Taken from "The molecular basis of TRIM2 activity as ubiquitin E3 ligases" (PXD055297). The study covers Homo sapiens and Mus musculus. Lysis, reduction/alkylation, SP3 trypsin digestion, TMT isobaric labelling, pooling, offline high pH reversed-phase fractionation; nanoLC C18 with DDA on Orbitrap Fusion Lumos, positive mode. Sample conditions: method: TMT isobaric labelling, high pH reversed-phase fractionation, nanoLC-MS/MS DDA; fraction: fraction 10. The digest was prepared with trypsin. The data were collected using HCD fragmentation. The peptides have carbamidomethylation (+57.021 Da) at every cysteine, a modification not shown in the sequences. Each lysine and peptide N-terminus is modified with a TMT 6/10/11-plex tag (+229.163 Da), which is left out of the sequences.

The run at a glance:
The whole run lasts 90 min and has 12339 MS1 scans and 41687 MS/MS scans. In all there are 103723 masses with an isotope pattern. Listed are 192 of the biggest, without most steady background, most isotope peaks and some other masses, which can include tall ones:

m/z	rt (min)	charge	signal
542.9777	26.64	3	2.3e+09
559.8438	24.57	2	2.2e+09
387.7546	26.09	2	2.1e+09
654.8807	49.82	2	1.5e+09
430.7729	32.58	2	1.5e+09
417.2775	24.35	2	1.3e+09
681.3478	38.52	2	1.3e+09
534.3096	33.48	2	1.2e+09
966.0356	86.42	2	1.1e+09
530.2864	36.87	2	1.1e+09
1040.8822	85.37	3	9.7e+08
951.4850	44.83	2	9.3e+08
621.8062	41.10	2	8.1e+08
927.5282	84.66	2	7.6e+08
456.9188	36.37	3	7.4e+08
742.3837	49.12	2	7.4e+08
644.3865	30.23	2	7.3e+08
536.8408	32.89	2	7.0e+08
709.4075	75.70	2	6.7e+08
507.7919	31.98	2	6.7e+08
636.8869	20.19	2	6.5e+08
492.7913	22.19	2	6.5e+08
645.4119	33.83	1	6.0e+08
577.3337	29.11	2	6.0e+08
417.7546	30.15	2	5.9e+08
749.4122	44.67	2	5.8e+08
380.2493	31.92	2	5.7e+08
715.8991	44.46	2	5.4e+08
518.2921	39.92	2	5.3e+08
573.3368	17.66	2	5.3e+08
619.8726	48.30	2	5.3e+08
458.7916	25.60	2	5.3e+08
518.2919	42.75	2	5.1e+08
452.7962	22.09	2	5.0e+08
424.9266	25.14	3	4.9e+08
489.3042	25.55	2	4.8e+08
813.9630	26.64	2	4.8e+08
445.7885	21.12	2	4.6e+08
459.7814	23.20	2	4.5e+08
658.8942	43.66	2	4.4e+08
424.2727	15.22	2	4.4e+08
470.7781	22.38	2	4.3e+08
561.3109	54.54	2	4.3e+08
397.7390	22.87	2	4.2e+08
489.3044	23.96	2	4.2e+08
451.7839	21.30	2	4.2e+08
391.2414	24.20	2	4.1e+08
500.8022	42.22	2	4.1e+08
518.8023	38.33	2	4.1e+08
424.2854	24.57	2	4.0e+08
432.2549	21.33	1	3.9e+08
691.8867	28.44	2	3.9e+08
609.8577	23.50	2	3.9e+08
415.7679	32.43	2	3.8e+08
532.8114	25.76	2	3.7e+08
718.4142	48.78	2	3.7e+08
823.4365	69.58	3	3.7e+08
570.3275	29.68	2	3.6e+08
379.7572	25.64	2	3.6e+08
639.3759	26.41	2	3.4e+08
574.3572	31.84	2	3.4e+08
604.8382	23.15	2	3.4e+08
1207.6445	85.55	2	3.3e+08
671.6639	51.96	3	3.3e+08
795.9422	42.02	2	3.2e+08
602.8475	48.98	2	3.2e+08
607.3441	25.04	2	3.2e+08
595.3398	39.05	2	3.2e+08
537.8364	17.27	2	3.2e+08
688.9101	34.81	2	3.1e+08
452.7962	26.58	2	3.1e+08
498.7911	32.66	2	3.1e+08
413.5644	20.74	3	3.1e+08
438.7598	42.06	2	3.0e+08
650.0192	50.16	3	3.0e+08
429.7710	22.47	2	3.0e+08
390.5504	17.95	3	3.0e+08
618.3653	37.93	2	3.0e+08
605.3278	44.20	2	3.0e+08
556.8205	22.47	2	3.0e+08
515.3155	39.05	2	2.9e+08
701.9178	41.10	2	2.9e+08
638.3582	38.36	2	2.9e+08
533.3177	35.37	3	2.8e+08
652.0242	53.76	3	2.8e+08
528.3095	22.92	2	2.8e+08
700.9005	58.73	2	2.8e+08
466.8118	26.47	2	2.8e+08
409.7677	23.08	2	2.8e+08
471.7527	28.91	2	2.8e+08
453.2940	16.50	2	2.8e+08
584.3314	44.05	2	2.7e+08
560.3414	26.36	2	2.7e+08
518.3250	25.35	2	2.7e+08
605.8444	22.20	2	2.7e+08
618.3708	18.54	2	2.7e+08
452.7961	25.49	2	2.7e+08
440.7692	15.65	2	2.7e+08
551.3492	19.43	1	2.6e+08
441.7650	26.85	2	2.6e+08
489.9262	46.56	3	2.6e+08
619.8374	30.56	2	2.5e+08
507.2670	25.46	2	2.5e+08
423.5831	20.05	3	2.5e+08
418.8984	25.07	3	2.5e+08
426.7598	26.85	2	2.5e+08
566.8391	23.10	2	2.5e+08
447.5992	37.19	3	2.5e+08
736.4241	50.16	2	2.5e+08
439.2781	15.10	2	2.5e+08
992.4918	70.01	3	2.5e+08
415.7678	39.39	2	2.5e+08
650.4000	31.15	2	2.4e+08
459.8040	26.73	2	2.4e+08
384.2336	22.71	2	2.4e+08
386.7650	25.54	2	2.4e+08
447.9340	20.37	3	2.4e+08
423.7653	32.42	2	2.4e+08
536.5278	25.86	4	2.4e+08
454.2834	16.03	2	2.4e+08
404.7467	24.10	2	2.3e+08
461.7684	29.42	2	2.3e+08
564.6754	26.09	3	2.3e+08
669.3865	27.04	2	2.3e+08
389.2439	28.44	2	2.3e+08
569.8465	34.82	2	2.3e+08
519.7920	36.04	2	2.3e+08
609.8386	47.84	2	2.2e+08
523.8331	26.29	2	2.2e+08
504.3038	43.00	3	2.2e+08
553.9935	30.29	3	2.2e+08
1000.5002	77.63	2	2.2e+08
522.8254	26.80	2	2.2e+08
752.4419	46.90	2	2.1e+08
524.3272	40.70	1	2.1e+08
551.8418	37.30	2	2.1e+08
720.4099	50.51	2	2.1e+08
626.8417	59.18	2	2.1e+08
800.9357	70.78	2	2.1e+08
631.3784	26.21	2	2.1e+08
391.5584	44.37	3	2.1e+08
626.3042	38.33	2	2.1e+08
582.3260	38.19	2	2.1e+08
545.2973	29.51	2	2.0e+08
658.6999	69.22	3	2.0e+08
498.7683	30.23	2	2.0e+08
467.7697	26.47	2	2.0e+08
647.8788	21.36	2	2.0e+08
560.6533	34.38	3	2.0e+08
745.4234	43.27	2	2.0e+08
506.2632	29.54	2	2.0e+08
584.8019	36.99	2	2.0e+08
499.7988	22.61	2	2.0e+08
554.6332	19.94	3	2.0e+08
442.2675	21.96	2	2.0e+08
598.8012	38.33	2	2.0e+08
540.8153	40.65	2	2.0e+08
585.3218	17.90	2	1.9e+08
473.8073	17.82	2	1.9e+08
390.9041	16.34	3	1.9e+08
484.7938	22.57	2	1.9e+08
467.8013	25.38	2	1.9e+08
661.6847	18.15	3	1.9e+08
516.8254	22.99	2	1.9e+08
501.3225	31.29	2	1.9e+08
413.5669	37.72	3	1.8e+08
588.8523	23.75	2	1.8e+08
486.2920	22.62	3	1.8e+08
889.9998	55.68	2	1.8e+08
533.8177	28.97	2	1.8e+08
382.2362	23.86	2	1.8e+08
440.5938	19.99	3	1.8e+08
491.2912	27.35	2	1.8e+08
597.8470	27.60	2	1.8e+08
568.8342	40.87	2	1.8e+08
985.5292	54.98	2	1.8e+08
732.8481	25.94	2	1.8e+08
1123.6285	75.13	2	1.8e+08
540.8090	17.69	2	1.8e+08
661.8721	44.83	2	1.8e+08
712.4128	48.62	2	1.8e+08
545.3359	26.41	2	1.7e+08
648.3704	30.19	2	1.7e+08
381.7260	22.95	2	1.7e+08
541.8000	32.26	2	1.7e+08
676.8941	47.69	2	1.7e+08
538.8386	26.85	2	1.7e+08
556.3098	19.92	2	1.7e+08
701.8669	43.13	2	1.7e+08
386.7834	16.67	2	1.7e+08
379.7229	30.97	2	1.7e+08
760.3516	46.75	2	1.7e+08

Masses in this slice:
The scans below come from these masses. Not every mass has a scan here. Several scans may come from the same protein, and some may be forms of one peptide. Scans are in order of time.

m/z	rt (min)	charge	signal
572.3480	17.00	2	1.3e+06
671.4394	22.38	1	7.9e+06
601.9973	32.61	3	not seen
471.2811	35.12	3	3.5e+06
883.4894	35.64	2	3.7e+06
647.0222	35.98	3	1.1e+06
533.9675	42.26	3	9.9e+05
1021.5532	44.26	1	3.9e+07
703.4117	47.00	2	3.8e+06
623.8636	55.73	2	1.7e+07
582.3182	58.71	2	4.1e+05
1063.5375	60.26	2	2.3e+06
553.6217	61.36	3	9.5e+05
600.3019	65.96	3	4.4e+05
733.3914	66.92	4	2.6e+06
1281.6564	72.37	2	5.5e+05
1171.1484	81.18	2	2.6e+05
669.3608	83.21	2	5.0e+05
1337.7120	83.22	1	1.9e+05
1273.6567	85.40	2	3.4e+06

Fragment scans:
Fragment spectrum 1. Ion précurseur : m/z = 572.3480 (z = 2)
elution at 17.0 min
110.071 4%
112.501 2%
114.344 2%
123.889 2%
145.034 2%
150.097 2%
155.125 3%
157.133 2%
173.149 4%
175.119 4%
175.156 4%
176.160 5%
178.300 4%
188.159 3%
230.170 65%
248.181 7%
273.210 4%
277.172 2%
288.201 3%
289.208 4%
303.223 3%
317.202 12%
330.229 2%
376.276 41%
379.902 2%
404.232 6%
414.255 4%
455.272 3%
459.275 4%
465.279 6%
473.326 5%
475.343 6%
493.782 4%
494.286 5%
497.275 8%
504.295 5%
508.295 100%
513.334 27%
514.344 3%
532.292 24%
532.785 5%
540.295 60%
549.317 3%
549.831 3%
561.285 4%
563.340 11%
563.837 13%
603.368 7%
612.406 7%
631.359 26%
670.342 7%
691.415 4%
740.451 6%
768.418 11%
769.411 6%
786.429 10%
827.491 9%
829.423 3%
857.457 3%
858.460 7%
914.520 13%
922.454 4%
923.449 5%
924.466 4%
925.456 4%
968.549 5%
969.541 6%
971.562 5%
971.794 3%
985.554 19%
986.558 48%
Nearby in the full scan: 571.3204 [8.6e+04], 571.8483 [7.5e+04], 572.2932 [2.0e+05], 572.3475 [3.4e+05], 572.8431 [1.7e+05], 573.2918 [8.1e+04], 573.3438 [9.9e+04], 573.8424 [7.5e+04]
Marked peaks: 110.071 = immonium H | 230.170 = cleaved tag | 289.208 = a(1) | 317.202 = b(1) | 376.276 = y(1) | 504.295 = a(4) | 513.334 = y(2) | 532.292 = b(4) | 563.340 = precursor-H2O(2+) | 563.837 = precursor-NH3(2+) | 603.368 = a(5) | 612.406 = y(3) | 631.359 = b(5) | 768.418 = b(6) | 827.491 = y(6)
Ranking: {"SGSAVHK": "likely, 80%"}
Source protein: U3 small nucleolar RNA-associated protein 4 homolog (UTP4, Q969X6, Homo sapiens), if the peptide is right

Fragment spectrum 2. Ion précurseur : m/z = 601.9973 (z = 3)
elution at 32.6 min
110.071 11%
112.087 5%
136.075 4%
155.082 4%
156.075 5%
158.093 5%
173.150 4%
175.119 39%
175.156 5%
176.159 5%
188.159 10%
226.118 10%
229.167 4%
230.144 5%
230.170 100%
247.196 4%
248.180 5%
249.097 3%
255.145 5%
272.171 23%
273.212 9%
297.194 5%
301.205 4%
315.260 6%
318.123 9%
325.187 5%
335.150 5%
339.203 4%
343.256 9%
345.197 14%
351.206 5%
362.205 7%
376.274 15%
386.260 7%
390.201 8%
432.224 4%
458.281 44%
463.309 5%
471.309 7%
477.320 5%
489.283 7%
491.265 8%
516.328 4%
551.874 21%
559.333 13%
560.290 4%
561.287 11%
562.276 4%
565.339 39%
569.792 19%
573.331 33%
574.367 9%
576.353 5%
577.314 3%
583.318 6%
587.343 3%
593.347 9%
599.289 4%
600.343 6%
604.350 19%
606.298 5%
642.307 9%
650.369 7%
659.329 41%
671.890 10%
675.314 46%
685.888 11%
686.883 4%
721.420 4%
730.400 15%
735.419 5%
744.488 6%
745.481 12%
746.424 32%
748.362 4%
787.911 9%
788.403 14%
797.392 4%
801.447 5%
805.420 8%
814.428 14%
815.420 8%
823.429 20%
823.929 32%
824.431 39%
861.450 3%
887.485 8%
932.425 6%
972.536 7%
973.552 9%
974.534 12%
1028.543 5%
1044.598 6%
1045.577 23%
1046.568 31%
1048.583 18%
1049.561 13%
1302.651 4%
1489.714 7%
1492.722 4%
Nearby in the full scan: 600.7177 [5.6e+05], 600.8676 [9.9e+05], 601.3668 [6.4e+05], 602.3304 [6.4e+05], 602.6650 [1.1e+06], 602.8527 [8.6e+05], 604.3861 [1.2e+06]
Marked peaks: 112.087 = immonium R-NH3 | 158.093 = y(1)-NH3 | 175.119 = y(1) | 226.118 = internal PGA | 230.170 = cleaved tag | 318.123 = y(2)-NH3 | 325.187 = internal PGAV | 335.150 = y(2) | 345.197 = b(1) | 432.224 = b(2) | 560.290 = b(4) | 562.276 = y(5) | 565.339 = y(8)(2+) | 573.331 = b(7)(2+) | 642.307 = y(6)-NH3 | 650.369 = b(9)(2+) | 659.329 = y(6) | 675.314 = b(5) | 685.888 = b(10)(2+) | 686.883 = y(11)(2+) | 730.400 = y(12)(2+) | 735.419 = b(11)(2+) | 788.403 = b(6)
Ranking: {"DSGADLKPGAVCR": "confident, 99%"}
Source protein: Zinc finger translocation-associated protein (Zfta, Q4VA45)

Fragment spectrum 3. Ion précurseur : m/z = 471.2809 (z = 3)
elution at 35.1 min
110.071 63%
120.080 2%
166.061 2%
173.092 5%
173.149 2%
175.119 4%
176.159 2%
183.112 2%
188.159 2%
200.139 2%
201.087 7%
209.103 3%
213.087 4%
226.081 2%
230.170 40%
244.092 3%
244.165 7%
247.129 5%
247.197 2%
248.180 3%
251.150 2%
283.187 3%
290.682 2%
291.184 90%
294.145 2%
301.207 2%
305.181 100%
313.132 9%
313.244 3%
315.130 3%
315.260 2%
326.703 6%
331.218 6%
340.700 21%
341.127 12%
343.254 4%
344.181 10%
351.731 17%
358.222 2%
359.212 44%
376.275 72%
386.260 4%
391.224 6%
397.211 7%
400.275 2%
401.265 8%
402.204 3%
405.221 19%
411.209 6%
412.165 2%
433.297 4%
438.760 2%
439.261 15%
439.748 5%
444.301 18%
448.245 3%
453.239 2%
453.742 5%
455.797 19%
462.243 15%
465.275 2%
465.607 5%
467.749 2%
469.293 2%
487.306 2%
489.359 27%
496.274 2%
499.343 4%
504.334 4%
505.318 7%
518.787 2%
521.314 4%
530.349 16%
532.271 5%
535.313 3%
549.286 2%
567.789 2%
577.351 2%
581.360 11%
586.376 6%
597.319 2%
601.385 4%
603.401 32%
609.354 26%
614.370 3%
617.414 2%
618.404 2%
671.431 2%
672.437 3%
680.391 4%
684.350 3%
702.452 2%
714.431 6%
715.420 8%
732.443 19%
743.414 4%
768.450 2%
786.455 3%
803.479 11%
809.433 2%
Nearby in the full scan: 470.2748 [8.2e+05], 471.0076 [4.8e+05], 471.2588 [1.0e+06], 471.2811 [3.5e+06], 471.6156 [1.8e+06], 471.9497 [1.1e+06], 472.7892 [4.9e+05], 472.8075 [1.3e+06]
Marked peaks: 110.071 = immonium H | 173.092 = internal AE-CO | 201.087 = internal AE | 209.103 = internal HA | 226.081 = internal EN-H2O | 230.170 = cleaved tag | 244.092 = internal EN | 251.150 = internal LH | 305.181 = b(3)(2+) | 315.130 = internal AEN | 331.218 = a(1) | 340.700 = b(4)(2+) | 359.212 = b(1) | 376.275 = y(1) | 405.221 = b(5)(2+) | 444.301 = a(2) | 453.239 = b(6)-H2O(2+) | 462.243 = b(6)(2+) | 465.275 = precursor-H2O(3+) | 465.607 = precursor-NH3(3+) | 489.359 = y(2) | 518.787 = b(7)(2+) | 581.360 = a(3) | 586.376 = y(3)-NH3 | 603.401 = y(3) | 609.354 = b(3) | 680.391 = b(4) | 714.431 = y(4)-H2O | 715.420 = y(4)-NH3 | 732.443 = y(4) | 786.455 = y(5)-NH3 | 803.479 = y(5) | 809.433 = b(5)
Ranking: {"ELHAENLK": "confident, 99%"}
Source protein: ADP-ribosylation factor-like protein 6-interacting protein 6 (Arl6ip6, Q8BH07)

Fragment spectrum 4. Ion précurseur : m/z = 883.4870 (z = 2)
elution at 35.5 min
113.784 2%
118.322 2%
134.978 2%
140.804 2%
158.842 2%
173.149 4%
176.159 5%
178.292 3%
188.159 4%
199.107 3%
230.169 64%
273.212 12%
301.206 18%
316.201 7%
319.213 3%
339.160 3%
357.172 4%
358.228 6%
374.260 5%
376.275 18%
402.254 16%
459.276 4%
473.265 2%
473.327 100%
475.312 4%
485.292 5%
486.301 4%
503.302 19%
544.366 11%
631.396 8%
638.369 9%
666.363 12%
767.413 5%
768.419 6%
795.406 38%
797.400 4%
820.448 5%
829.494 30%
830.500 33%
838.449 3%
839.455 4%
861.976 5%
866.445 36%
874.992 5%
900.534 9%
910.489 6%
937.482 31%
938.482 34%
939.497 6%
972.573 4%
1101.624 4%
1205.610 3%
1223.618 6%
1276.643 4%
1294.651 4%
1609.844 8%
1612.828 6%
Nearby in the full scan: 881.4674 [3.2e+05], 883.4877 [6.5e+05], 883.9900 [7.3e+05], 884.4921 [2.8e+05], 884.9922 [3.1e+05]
Marked peaks: 199.107 = internal PT | 230.169 = cleaved tag | 273.212 = a(1) | 301.206 = b(1) | 374.260 = a(2) | 376.275 = y(1) | 402.254 = b(2) | 473.327 = y(2) | 485.292 = b(3)-H2O | 503.302 = b(3) | 544.366 = y(3) | 631.396 = y(4) | 638.369 = a(4) | 666.363 = b(4) | 767.413 = a(5) | 795.406 = b(5) | 829.494 = y(6) | 838.449 = a(6) | 866.445 = b(6) | 900.534 = y(7) | 937.482 = b(7) | 938.482 = b(7) isotope
Ranking: {"ATTYEAAPTSAPK": "confident, 99%"}
Source protein: Netrin receptor DCC (Dcc, P70211)

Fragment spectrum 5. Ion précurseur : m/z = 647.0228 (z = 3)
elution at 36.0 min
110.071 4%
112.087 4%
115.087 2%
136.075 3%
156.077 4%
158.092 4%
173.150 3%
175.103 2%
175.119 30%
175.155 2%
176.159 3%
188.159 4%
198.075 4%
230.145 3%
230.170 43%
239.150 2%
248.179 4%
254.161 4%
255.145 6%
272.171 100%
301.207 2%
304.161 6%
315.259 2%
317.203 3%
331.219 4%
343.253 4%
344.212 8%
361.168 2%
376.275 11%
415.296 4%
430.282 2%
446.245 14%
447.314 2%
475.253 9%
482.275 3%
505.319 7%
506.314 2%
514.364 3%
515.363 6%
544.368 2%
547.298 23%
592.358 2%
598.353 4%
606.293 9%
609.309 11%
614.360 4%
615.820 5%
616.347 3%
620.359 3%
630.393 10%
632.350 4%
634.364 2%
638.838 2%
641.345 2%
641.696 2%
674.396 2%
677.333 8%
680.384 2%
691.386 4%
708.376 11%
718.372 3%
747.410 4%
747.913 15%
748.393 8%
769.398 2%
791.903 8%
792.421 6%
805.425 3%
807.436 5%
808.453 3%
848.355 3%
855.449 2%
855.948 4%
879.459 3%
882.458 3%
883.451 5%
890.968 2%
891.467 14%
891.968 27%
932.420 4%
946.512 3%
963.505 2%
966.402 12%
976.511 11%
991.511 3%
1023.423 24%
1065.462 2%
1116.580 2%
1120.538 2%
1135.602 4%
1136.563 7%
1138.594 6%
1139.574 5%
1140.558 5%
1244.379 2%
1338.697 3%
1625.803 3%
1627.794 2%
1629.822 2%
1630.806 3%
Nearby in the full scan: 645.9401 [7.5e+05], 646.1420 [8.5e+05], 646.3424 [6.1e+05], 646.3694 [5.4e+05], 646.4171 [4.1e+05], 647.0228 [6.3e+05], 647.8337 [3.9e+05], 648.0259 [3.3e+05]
Marked peaks: 112.087 = immonium R-NH3 | 136.075 = immonium Y | 230.170 = cleaved tag | 331.219 = b(1) | 376.275 = y(1) | 446.245 = b(2) | 482.275 = b(6)(2+) | 505.319 = y(2) | 609.309 = b(3) | 616.347 = y(9)(2+) | 634.364 = y(3) | 641.345 = precursor-NH3(3+) | 680.384 = a(4) | 691.386 = y(4) | 708.376 = b(4) | 747.410 = y(11)(2+) | 792.421 = y(5) | 807.436 = b(5) | 879.459 = y(6) | 946.512 = b(6)-NH3 | 976.511 = y(7)
Ranking: {"TDYVVRPSTGEEK": "confident, 99%"}
Source protein: Nuclear factor related to kappa-B-binding protein (Nfrkb, Q6PIJ4)

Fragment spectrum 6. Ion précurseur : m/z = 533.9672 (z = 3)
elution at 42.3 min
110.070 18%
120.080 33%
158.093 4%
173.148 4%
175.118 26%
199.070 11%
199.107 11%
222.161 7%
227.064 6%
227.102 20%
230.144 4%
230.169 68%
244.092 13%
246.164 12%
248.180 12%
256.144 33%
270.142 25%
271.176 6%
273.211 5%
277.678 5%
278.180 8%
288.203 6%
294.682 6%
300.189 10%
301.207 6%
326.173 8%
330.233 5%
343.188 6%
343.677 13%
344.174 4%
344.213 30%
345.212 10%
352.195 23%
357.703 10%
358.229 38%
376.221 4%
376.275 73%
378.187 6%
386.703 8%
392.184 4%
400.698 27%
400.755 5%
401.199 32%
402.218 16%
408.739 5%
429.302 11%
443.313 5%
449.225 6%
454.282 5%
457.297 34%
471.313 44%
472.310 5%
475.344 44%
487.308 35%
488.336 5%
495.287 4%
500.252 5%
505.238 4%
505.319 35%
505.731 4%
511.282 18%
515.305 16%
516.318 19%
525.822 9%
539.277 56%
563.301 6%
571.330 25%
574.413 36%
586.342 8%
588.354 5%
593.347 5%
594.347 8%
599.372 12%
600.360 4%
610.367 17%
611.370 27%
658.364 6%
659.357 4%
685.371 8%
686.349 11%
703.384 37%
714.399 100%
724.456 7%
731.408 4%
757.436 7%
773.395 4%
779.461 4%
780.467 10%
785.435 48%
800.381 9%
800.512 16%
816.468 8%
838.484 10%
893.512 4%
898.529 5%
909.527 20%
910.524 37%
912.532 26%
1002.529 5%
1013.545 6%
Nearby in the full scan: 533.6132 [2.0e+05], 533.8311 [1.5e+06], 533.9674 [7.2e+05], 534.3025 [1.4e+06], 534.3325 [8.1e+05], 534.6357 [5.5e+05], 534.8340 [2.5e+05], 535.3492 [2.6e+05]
Marked peaks: 110.070 = immonium H | 120.080 = immonium F | 230.169 = cleaved tag | 270.142 = b(3)(2+) | 326.173 = internal PEV | 343.677 = b(4)(2+) | 376.275 = y(1) | 392.184 = b(5)-NH3(2+) | 400.698 = b(5)(2+) | 400.755 = y(5)(2+) | 402.218 = b(2) | 449.225 = b(6)(2+) | 475.344 = y(2) | 505.238 = b(7)-NH3(2+) | 511.282 = a(3) | 539.277 = b(3) | 574.413 = y(3) | 686.349 = b(4) | 800.381 = b(5) | 800.512 = y(5)
Ranking: {"DGHFNPEVVK": "confident, 99%"}
Source protein: Nuclear factor related to kappa-B-binding protein (Nfrkb, Q6PIJ4)

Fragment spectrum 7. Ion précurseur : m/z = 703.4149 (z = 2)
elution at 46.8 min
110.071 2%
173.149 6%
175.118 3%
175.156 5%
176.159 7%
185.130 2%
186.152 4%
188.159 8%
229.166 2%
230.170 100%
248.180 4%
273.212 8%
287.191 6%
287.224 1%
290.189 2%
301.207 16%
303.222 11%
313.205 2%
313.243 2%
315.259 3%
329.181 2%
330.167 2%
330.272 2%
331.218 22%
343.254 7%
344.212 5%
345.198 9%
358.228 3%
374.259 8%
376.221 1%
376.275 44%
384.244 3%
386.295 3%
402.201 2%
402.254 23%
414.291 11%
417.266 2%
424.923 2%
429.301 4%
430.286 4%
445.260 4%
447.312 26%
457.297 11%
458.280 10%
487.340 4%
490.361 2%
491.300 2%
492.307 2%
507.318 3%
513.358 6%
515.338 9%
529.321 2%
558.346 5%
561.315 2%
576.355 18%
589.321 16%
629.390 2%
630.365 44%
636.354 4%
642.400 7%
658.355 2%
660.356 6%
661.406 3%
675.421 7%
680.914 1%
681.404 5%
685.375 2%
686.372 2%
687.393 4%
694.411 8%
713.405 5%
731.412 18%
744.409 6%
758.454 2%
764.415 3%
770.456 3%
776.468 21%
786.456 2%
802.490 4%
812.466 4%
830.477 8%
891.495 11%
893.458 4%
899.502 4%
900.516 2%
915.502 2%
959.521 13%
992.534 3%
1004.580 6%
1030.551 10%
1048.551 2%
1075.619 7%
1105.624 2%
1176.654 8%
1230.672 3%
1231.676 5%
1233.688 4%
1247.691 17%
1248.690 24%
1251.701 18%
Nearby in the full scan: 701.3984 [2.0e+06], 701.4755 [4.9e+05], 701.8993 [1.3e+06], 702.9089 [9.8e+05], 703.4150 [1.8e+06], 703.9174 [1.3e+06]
Marked peaks: 185.130 = internal AL | 230.170 = cleaved tag | 303.222 = a(1) | 330.167 = internal LDT | 331.218 = b(1) | 374.259 = a(2) | 376.275 = y(1) | 384.244 = b(2)-H2O | 402.254 = b(2) | 429.301 = y(2)-H2O | 430.286 = y(2)-NH3 | 447.312 = y(2) | 487.340 = a(3) | 515.338 = b(3) | 558.346 = y(3)-H2O | 576.355 = y(3) | 630.365 = b(4) | 675.421 = y(4) | 694.411 = precursor-H2O(2+) | 713.405 = b(5)-H2O | 731.412 = b(5) | 758.454 = y(5)-H2O | 776.468 = y(5) | 802.490 = a(6) | 812.466 = b(6)-H2O | 830.477 = b(6) | 891.495 = y(6) | 959.521 = b(7) | 1004.580 = y(7) | 1030.551 = b(8) | 1075.619 = y(8)
Ranking: {"TALDTVEAK": "confident, 99%"}
Source protein: Cadherin EGF LAG seven-pass G-type receptor 3 (Celsr3, Q91ZI0)

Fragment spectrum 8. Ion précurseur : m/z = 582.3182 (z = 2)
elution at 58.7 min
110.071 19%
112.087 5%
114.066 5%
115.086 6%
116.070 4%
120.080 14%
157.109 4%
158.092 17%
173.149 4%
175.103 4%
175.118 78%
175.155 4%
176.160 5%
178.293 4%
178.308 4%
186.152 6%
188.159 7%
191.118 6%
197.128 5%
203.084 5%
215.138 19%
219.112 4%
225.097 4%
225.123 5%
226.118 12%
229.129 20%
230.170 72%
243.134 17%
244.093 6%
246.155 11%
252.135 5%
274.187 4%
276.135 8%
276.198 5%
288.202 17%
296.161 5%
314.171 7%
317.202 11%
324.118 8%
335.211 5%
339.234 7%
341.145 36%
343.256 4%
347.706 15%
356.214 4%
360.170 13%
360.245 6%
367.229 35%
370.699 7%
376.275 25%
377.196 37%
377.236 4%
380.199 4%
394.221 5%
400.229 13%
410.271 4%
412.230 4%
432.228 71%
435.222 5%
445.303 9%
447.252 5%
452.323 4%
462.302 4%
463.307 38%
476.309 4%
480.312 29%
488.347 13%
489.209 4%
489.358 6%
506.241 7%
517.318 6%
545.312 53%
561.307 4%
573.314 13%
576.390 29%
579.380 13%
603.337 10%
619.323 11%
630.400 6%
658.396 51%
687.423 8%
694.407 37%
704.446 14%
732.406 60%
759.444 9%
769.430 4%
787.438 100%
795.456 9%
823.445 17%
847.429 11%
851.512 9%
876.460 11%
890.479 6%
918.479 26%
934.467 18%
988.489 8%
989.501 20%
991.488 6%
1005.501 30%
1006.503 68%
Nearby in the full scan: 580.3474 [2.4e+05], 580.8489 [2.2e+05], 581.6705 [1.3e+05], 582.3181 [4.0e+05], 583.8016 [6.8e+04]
Marked peaks: 112.087 = immonium R-NH3 | 157.109 = y(1)-H2O | 158.092 = y(1)-NH3 | 175.118 = y(1) | 203.084 = internal MA | 215.138 = internal LE-CO | 225.123 = internal LE-H2O | 229.129 = y(2)-NH3 | 230.170 = cleaved tag | 243.134 = internal LE | 246.155 = y(2) | 317.202 = b(1) | 356.214 = internal LLE | 360.170 = y(3)-NH3 | 377.196 = y(3) | 432.228 = b(2) | 489.209 = y(4)-NH3 | 506.241 = y(4) | 517.318 = a(3) | 545.312 = b(3) | 573.314 = precursor-H2O(2+) | 619.323 = y(5) | 630.400 = a(4) | 658.396 = b(4) | 732.406 = y(6) | 759.444 = a(5) | 769.430 = b(5)-H2O | 787.438 = b(5) | 847.429 = y(7) | 890.479 = a(6) | 918.479 = b(6)
Ranking: {"SDLLEMAR": "confident, 99%"}
Source protein: Nuclear factor related to kappa-B-binding protein (Nfrkb, Q6PIJ4)

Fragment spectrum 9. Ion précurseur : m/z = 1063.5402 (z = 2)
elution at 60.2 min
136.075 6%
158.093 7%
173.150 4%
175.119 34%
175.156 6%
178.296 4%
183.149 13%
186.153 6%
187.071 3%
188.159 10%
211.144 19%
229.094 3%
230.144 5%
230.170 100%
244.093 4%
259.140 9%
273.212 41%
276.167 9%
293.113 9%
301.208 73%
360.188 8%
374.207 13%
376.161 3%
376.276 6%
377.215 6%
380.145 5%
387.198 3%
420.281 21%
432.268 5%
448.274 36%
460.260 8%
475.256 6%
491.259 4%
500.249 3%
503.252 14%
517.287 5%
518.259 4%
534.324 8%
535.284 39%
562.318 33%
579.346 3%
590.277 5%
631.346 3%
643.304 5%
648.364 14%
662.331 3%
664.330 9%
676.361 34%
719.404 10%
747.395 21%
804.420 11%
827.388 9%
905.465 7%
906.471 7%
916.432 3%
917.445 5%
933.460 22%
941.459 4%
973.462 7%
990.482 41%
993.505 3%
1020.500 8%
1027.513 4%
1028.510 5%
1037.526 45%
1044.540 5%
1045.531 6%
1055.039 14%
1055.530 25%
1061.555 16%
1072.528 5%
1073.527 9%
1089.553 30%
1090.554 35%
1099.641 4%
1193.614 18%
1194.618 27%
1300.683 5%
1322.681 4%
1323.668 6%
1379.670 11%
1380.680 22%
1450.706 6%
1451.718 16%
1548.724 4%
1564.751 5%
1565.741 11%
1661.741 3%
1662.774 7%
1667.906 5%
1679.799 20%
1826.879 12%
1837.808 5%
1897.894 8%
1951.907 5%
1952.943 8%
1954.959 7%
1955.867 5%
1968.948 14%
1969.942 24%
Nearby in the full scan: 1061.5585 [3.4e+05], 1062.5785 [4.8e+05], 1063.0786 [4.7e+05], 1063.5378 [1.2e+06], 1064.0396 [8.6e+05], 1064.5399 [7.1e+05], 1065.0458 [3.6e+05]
Marked peaks: 136.075 = immonium Y | 158.093 = y(1)-NH3 | 175.119 = y(1) | 183.149 = internal PL-CO | 187.071 = internal GE | 211.144 = internal PL | 229.094 = internal NN | 230.170 = cleaved tag | 244.093 = internal GEG | 259.140 = y(2)-NH3 | 273.212 = a(1) | 276.167 = y(2) | 293.113 = internal YE | 301.208 = b(1) | 360.188 = y(3)-NH3 | 374.207 = internal PLY | 376.161 = internal FNN | 377.215 = y(3) | 380.145 = internal YES | 420.281 = a(2) | 448.274 = b(2) | 503.252 = internal PLYE | 518.259 = y(5)-NH3 | 534.324 = a(3) | 535.284 = y(5) | 562.318 = b(3) | 590.277 = internal PLYES | 648.364 = a(4) | 664.330 = y(6) | 676.361 = b(4) | 719.404 = a(5) | 747.395 = b(5) | 804.420 = b(6) | 827.388 = y(7) | 905.465 = a(7) | 906.471 = a(7) isotope | 916.432 = b(7)-NH3 | 933.460 = b(7) | 973.462 = b(8)-NH3 | 990.482 = b(8) | 1020.500 = y(9)-NH3 | 1037.526 = y(9) | 1055.039 = precursor-NH3(2+) | 1061.555 = a(9) | 1072.528 = b(9)-NH3 | 1089.553 = b(9) | 1090.554 = b(9) isotope | 1193.614 = y(11) | 1379.670 = y(13) | 1450.706 = y(14) | 1564.751 = y(15)
Ranking: {"AFNNAGEGVPLYESATTR": "confident, 99%"}
Source protein: Netrin receptor DCC (Dcc, P70211)

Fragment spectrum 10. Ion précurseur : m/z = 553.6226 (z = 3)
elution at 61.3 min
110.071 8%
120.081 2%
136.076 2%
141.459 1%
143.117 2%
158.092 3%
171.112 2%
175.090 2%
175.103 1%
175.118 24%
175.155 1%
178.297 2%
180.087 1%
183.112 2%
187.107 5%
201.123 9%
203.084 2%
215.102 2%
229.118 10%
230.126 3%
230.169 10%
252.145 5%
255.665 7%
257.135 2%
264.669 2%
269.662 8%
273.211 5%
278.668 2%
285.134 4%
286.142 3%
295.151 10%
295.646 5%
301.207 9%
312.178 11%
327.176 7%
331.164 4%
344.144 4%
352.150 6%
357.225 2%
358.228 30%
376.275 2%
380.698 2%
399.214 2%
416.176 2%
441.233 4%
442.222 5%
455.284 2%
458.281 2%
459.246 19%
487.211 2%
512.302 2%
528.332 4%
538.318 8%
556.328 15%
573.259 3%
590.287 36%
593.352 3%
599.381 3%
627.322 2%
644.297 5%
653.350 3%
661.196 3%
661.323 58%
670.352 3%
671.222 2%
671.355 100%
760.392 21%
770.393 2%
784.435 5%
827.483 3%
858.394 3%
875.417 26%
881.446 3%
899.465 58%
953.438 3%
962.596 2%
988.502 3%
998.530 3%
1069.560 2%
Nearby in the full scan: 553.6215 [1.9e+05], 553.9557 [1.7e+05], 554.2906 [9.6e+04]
Marked peaks: 110.071 = immonium H | 120.081 = immonium F | 143.117 = internal VA-CO | 158.092 = y(1)-NH3 | 171.112 = internal VA | 175.090 = internal AM-CO | 175.118 = y(1) | 187.107 = internal DV-CO | 201.123 = internal DL-CO | 203.084 = internal AM | 215.102 = internal DV | 229.118 = internal DL | 230.126 = y(3)(2+) | 230.169 = cleaved tag | 273.211 = a(1) | 285.134 = internal FH | 286.142 = internal DVA | 295.151 = y(2)-NH3 | 295.646 = y(4)(2+) | 301.207 = b(1) | 312.178 = y(2) | 331.164 = y(5)(2+) | 344.144 = internal DLD | 358.228 = b(2) | 380.698 = y(6)(2+) | 416.176 = internal MFH | 441.233 = y(3)-H2O | 442.222 = y(3)-NH3 | 455.284 = b(3) | 459.246 = y(3) | 487.211 = internal AMFH | 528.332 = a(4) | 538.318 = b(4)-H2O | 556.328 = b(4) | 573.259 = y(4)-NH3 | 590.287 = y(4) | 644.297 = y(5)-NH3 | 653.350 = b(5)-H2O | 661.323 = y(5) | 671.355 = b(5) | 760.392 = y(6) | 784.435 = b(6) | 858.394 = y(7)-NH3 | 875.417 = y(7) | 899.465 = b(7) | 988.502 = y(8) | 998.530 = b(8)
Ranking: {"AGPTDLDVAMFHR": "confident, 99%"}
Source protein: Cadherin EGF LAG seven-pass G-type receptor 3 (Celsr3, Q91ZI0)

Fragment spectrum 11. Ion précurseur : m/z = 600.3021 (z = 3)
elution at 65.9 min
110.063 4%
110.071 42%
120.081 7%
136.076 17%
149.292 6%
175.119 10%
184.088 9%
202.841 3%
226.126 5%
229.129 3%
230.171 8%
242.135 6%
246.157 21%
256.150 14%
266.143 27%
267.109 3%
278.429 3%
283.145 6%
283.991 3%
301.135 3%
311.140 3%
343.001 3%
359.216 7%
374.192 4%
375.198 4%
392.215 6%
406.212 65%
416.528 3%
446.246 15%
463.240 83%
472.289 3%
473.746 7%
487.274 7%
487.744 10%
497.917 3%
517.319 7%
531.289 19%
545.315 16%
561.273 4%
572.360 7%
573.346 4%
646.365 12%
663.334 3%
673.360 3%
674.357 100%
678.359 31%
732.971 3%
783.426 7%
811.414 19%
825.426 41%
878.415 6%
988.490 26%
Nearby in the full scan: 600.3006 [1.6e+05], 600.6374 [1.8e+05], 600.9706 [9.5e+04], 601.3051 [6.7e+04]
Marked peaks: 110.071 = immonium H | 120.081 = immonium F | 136.076 = immonium Y | 175.119 = y(1) | 229.129 = y(2)-NH3 | 230.171 = cleaved tag | 246.157 = y(2) | 267.109 = internal EH | 283.145 = internal YF-CO | 311.140 = internal YF | 359.216 = b(1) | 375.198 = y(3) | 406.212 = b(5)(2+) | 446.246 = b(2) | 487.744 = b(6)(2+) | 517.319 = a(3) | 531.289 = y(5) | 545.315 = b(3) | 561.273 = b(7)(2+) | 646.365 = a(4) | 674.357 = b(4) | 678.359 = y(6) | 783.426 = a(5) | 811.414 = b(5) | 825.426 = y(7) | 988.490 = y(8)
Ranking: {"ESVEHYFFGVEAR": "confident, 99%"}
Source protein: Cadherin EGF LAG seven-pass G-type receptor 3 (Celsr3, Q91ZI0)

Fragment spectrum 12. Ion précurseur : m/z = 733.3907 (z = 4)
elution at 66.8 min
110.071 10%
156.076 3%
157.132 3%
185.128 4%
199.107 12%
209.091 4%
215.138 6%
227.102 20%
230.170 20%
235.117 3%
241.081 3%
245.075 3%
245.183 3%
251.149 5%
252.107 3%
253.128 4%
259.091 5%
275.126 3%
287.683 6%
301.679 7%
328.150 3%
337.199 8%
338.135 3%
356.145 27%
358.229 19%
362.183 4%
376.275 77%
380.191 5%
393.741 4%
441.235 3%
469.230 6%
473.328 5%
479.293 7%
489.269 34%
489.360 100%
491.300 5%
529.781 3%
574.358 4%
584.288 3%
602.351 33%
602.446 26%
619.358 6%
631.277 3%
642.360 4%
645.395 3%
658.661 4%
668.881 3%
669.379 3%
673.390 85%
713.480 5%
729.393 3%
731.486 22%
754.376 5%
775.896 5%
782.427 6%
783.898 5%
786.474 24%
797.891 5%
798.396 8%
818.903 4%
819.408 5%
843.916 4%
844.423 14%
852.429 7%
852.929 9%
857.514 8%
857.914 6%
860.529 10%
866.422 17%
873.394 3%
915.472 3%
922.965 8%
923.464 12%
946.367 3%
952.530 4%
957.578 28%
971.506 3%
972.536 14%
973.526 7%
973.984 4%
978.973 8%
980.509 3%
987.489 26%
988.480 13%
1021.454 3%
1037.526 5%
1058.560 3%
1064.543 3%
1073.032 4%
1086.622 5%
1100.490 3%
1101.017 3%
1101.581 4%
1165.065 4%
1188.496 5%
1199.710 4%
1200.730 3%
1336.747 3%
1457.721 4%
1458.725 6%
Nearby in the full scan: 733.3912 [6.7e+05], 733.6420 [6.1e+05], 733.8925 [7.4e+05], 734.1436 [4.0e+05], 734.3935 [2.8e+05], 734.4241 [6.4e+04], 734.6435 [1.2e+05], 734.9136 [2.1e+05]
Marked peaks: 110.071 = immonium H | 157.132 = internal IA-CO | 185.128 = internal IA | 199.107 = internal EP-CO | 209.091 = internal EP-H2O | 227.102 = internal EP | 230.170 = cleaved tag | 241.081 = internal EE-H2O | 245.075 = internal DE | 245.183 = y(2)(2+) | 251.149 = internal HL | 252.107 = internal NH | 259.091 = internal EE | 275.126 = internal HH | 338.135 = internal EPE-H2O | 356.145 = internal EPE | 358.229 = b(1) | 362.183 = internal HLE-H2O | 376.275 = y(1) | 380.191 = internal HLE | 469.230 = internal LEPE | 479.293 = y(6)(2+) | 489.269 = b(2) | 489.360 = y(2) | 574.358 = a(3) | 602.351 = b(3) | 602.446 = y(3) | 645.395 = a(4) | 658.661 = b(15)(3+) | 668.881 = y(9)(2+) | 669.379 = y(9)(2+) isotope | 673.390 = b(4) | 713.480 = y(4)-H2O | 731.486 = y(4) | 786.474 = b(5) | 797.891 = b(12)(2+) | 798.396 = b(12)(2+) isotope | 852.429 = b(20)(3+) | 857.514 = b(6) | 857.914 = b(13)-NH3(2+) | 860.529 = y(5) | 866.422 = b(13)(2+) | 922.965 = b(14)(2+) | 923.464 = b(14)(2+) isotope | 957.578 = y(6) | 971.506 = y(14)-NH3(2+) | 972.536 = b(7) | 978.973 = b(15)-NH3(2+) | 987.489 = b(15)(2+) | 1037.526 = y(15)(2+) | 1073.032 = y(16)(2+) | 1086.622 = y(7) | 1101.581 = b(8) | 1165.065 = b(18)(2+) | 1199.710 = y(8) | 1457.721 = b(11) | 1458.725 = b(11) isotope
Ranking: {"QMIAIADENQNHHLEPEEILK": "confident, 99%"}
Source protein: 45 kDa calcium-binding protein (Sdf4, Q61112)

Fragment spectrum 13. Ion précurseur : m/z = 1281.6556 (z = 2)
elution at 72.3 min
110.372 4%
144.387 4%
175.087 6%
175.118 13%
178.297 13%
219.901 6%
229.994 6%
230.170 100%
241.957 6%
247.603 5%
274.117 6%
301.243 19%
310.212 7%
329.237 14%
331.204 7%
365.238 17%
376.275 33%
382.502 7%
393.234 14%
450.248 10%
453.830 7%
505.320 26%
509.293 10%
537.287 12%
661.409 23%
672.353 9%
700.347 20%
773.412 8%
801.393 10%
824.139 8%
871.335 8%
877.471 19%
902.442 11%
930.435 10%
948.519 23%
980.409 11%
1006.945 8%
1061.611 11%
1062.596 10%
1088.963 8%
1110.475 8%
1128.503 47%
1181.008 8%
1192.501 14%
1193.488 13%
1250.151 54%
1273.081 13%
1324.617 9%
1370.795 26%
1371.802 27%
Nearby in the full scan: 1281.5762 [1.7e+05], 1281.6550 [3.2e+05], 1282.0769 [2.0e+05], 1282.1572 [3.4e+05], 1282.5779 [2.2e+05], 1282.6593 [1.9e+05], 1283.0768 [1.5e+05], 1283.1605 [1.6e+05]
Marked peaks: 230.170 = cleaved tag | 310.212 = internal PVI | 365.238 = a(1) | 376.275 = y(1) | 393.234 = b(1) | 450.248 = b(2) | 505.320 = y(2) | 509.293 = a(3) | 537.287 = b(3) | 661.409 = y(4) | 672.353 = a(4) | 700.347 = b(4) | 773.412 = y(5)-NH3 | 801.393 = b(5) | 877.471 = y(6) | 902.442 = a(6) | 930.435 = b(6) | 948.519 = y(7) | 1061.611 = y(8) | 1128.503 = b(8)-CH4SO | 1192.501 = b(8) | 1324.617 = b(10)-CH4SO | 1370.795 = y(11) | 1371.802 = y(11) isotope
Ranking: {"YGSYTEM[Oxidation]DPVIIASEGVEK": "confident, 99%"}
Source protein: Signal recognition particle subunit SRP54 (Srp54, P14576)

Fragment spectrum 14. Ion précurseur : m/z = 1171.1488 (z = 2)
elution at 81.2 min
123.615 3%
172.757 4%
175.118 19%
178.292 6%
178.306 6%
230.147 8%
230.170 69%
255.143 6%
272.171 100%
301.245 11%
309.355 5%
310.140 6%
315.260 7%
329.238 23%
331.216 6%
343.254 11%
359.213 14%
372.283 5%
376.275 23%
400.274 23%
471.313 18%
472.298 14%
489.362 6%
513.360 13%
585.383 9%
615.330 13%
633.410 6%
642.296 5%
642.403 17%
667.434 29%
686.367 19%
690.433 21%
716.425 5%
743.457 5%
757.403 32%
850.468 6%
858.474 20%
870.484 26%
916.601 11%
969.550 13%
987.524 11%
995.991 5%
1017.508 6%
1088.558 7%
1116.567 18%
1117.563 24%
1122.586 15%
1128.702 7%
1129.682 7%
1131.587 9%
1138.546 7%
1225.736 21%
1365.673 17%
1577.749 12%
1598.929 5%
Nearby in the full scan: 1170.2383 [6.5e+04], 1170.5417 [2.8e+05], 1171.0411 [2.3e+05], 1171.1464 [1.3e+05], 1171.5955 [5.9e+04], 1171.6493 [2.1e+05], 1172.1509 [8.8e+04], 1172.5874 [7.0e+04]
Marked peaks: 230.170 = cleaved tag | 301.245 = a(1) | 310.140 = internal PPD | 329.238 = b(1) | 372.283 = a(2) | 376.275 = y(1) | 400.274 = b(2) | 489.362 = y(2) | 513.360 = b(3) | 633.410 = y(4) | 642.403 = b(4) | 690.433 = y(5) | 743.457 = b(5) | 858.474 = b(6) | 916.601 = y(7) | 987.524 = b(7) | 1116.567 = b(8) | 1117.563 = b(8) isotope | 1128.702 = y(9) | 1225.736 = y(10)
Ranking: {"VALETDEEPPDLIGGSIK": "confident, 99%"}
Source protein: Attractin (Atrn, Q9WU60)

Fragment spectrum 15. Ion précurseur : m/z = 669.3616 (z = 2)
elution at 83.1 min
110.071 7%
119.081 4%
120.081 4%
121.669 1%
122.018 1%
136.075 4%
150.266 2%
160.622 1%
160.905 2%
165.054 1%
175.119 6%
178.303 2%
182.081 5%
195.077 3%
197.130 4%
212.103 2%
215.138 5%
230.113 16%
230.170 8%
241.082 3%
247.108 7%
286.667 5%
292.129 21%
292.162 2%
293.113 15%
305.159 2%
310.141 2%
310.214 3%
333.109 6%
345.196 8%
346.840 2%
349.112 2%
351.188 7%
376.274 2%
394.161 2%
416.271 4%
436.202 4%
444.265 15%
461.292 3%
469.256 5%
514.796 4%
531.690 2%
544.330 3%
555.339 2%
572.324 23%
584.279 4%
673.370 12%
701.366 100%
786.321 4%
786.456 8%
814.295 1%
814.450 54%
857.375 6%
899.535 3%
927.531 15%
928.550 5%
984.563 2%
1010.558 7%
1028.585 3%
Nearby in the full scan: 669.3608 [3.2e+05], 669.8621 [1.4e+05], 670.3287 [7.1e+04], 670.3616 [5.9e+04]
Marked peaks: 136.075 = immonium Y | 182.081 = y(1) | 197.130 = internal LT-H2O | 212.103 = internal TQ-H2O | 215.138 = internal LT | 230.113 = internal TQ | 230.170 = cleaved tag | 292.129 = y(2)-H2O | 293.113 = y(2)-NH3 | 310.141 = y(2) | 345.196 = b(1) | 394.161 = y(3)-NH3 | 416.271 = a(2) | 444.265 = b(2) | 544.330 = a(3) | 572.324 = b(3) | 673.370 = a(4) | 701.366 = b(4) | 786.456 = a(5) | 814.450 = b(5) | 899.535 = a(6) | 927.531 = b(6) | 1028.585 = b(7)
Ranking: {"DVQELLTQY": "confident, 99%"}
Source protein: Signal recognition particle subunit SRP54 (Srp54, P14576)

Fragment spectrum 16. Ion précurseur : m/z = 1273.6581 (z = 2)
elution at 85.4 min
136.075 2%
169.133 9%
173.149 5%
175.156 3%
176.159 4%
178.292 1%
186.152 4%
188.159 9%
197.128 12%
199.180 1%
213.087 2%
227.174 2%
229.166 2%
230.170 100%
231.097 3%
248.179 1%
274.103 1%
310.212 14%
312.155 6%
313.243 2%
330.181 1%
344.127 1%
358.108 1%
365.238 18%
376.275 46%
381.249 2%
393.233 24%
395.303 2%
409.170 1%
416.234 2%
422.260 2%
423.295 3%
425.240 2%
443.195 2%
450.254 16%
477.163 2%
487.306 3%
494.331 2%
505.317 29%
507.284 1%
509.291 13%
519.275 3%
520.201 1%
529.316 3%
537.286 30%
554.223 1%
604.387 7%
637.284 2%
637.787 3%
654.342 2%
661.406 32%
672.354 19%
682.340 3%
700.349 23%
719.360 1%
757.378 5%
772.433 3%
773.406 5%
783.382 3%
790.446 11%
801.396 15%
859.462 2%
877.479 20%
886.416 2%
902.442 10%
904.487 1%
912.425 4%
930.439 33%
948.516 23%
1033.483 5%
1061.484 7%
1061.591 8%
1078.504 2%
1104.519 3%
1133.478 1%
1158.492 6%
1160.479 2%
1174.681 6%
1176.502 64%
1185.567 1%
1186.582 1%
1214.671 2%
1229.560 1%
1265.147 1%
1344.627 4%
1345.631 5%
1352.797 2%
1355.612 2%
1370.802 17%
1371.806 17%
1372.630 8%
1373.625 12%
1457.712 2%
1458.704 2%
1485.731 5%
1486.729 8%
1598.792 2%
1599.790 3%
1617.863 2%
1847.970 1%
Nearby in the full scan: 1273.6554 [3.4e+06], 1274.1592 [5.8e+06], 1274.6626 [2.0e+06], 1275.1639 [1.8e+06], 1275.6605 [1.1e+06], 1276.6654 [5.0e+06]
Relative to scan 13, this peptide measures about 15.99 Da lighter. The peaks in common include scan 13's b(6), y(1), y(2), y(4), y(6), y(7), y(8) and y(11). Shifted by that mass: scan 13's b(8) to 1176.502.
Marked peaks: 136.075 = immonium Y | 169.133 = internal PV-CO | 197.128 = internal PV | 199.180 = internal II-CO | 213.087 = internal DP | 227.174 = internal II | 230.170 = cleaved tag | 231.097 = internal TE | 274.103 = internal SEG | 310.212 = internal PVI | 312.155 = internal DPV | 344.127 = internal MDP | 365.238 = a(1) | 376.275 = y(1) | 393.233 = b(1) | 409.170 = internal GSYT | 422.260 = a(2) | 423.295 = internal PVII | 425.240 = internal DPVI | 443.195 = internal MDPV | 450.254 = b(2) | 477.163 = internal TEMD | 487.306 = y(2)-H2O | 494.331 = internal PVIIA | 505.317 = y(2) | 509.291 = a(3) | 519.275 = b(3)-H2O | 537.286 = b(3) | 604.387 = y(3) | 661.406 = y(4) | 672.354 = a(4) | 682.340 = b(4)-H2O | 700.349 = b(4) | 772.433 = y(5)-H2O | 773.406 = a(5) | 783.382 = b(5)-H2O | 790.446 = y(5) | 801.396 = b(5) | 859.462 = y(6)-H2O | 877.479 = y(6) | 902.442 = a(6) | 912.425 = b(6)-H2O | 930.439 = b(6) | 948.516 = y(7) | 1033.483 = a(7) | 1061.484 = b(7) | 1061.591 = y(8) | 1158.492 = b(8)-H2O | 1174.681 = y(9) | 1176.502 = b(8) | 1265.147 = precursor-NH3(2+) | 1344.627 = a(10) | 1345.631 = a(10) isotope | 1352.797 = y(11)-H2O | 1370.802 = y(11) | 1371.806 = y(11) isotope | 1372.630 = b(10) | 1373.625 = b(10) isotope | 1598.792 = b(12)
Ranking: {"YGSYTEMDPVIIASEGVEK": "confident, 99%"}
Source protein: Signal recognition particle subunit SRP54 (Srp54, P14576)

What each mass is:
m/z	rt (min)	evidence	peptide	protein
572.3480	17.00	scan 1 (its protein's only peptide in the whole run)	SGSAVHK (uncertain)	UTP4, if the peptide is right (rests on one peptide)
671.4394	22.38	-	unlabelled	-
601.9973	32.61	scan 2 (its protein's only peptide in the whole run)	DSGADLKPGAVCR	Zfta (rests on one peptide)
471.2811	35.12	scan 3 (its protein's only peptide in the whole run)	ELHAENLK	Arl6ip6 (rests on one peptide)
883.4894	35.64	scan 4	ATTYEAAPTSAPK	Dcc
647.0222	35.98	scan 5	TDYVVRPSTGEEK	Nfrkb
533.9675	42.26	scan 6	DGHFNPEVVK	Nfrkb
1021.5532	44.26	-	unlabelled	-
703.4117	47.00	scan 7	TALDTVEAK	Celsr3
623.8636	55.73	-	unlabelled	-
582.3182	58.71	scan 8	SDLLEMAR	Nfrkb
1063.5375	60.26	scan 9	AFNNAGEGVPLYESATTR	Dcc
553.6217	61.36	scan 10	AGPTDLDVAMFHR	Celsr3
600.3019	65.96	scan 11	ESVEHYFFGVEAR	Celsr3
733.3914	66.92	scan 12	QMIAIADENQNHHLEPEEILK	Sdf4
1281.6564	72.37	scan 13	YGSYTEM[Oxidation]DPVIIASEGVEK	Srp54
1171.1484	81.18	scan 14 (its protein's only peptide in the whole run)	VALETDEEPPDLIGGSIK	Atrn (rests on one peptide)
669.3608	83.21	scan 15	DVQELLTQY	Srp54
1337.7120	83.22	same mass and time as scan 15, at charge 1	DVQELLTQY	Srp54
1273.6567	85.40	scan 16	YGSYTEMDPVIIASEGVEK	Srp54

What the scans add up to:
- Scans 4 and 9: 2 peptides of Netrin receptor DCC (Dcc, P70211). These scans cover residues 798-815 and 937-949 of its 1447 residues.
- Scans 5, 6 and 8: 3 peptides of Nuclear factor related to kappa-B-binding protein (Nfrkb, Q6PIJ4). These scans cover residues 113-122, 155-162 and 505-517 of its 1296 residues.
- Scans 7, 10 and 11: 3 peptides of Cadherin EGF LAG seven-pass G-type receptor 3 (Celsr3, Q91ZI0). These scans cover residues 708-720, 2187-2195 and 2865-2877 of its 3301 residues.
- Scans 13, 15 and 16: 2 peptides of Signal recognition particle subunit SRP54 (Srp54, P14576). These scans cover residues 160-178 and 416-424 of its 504 residues.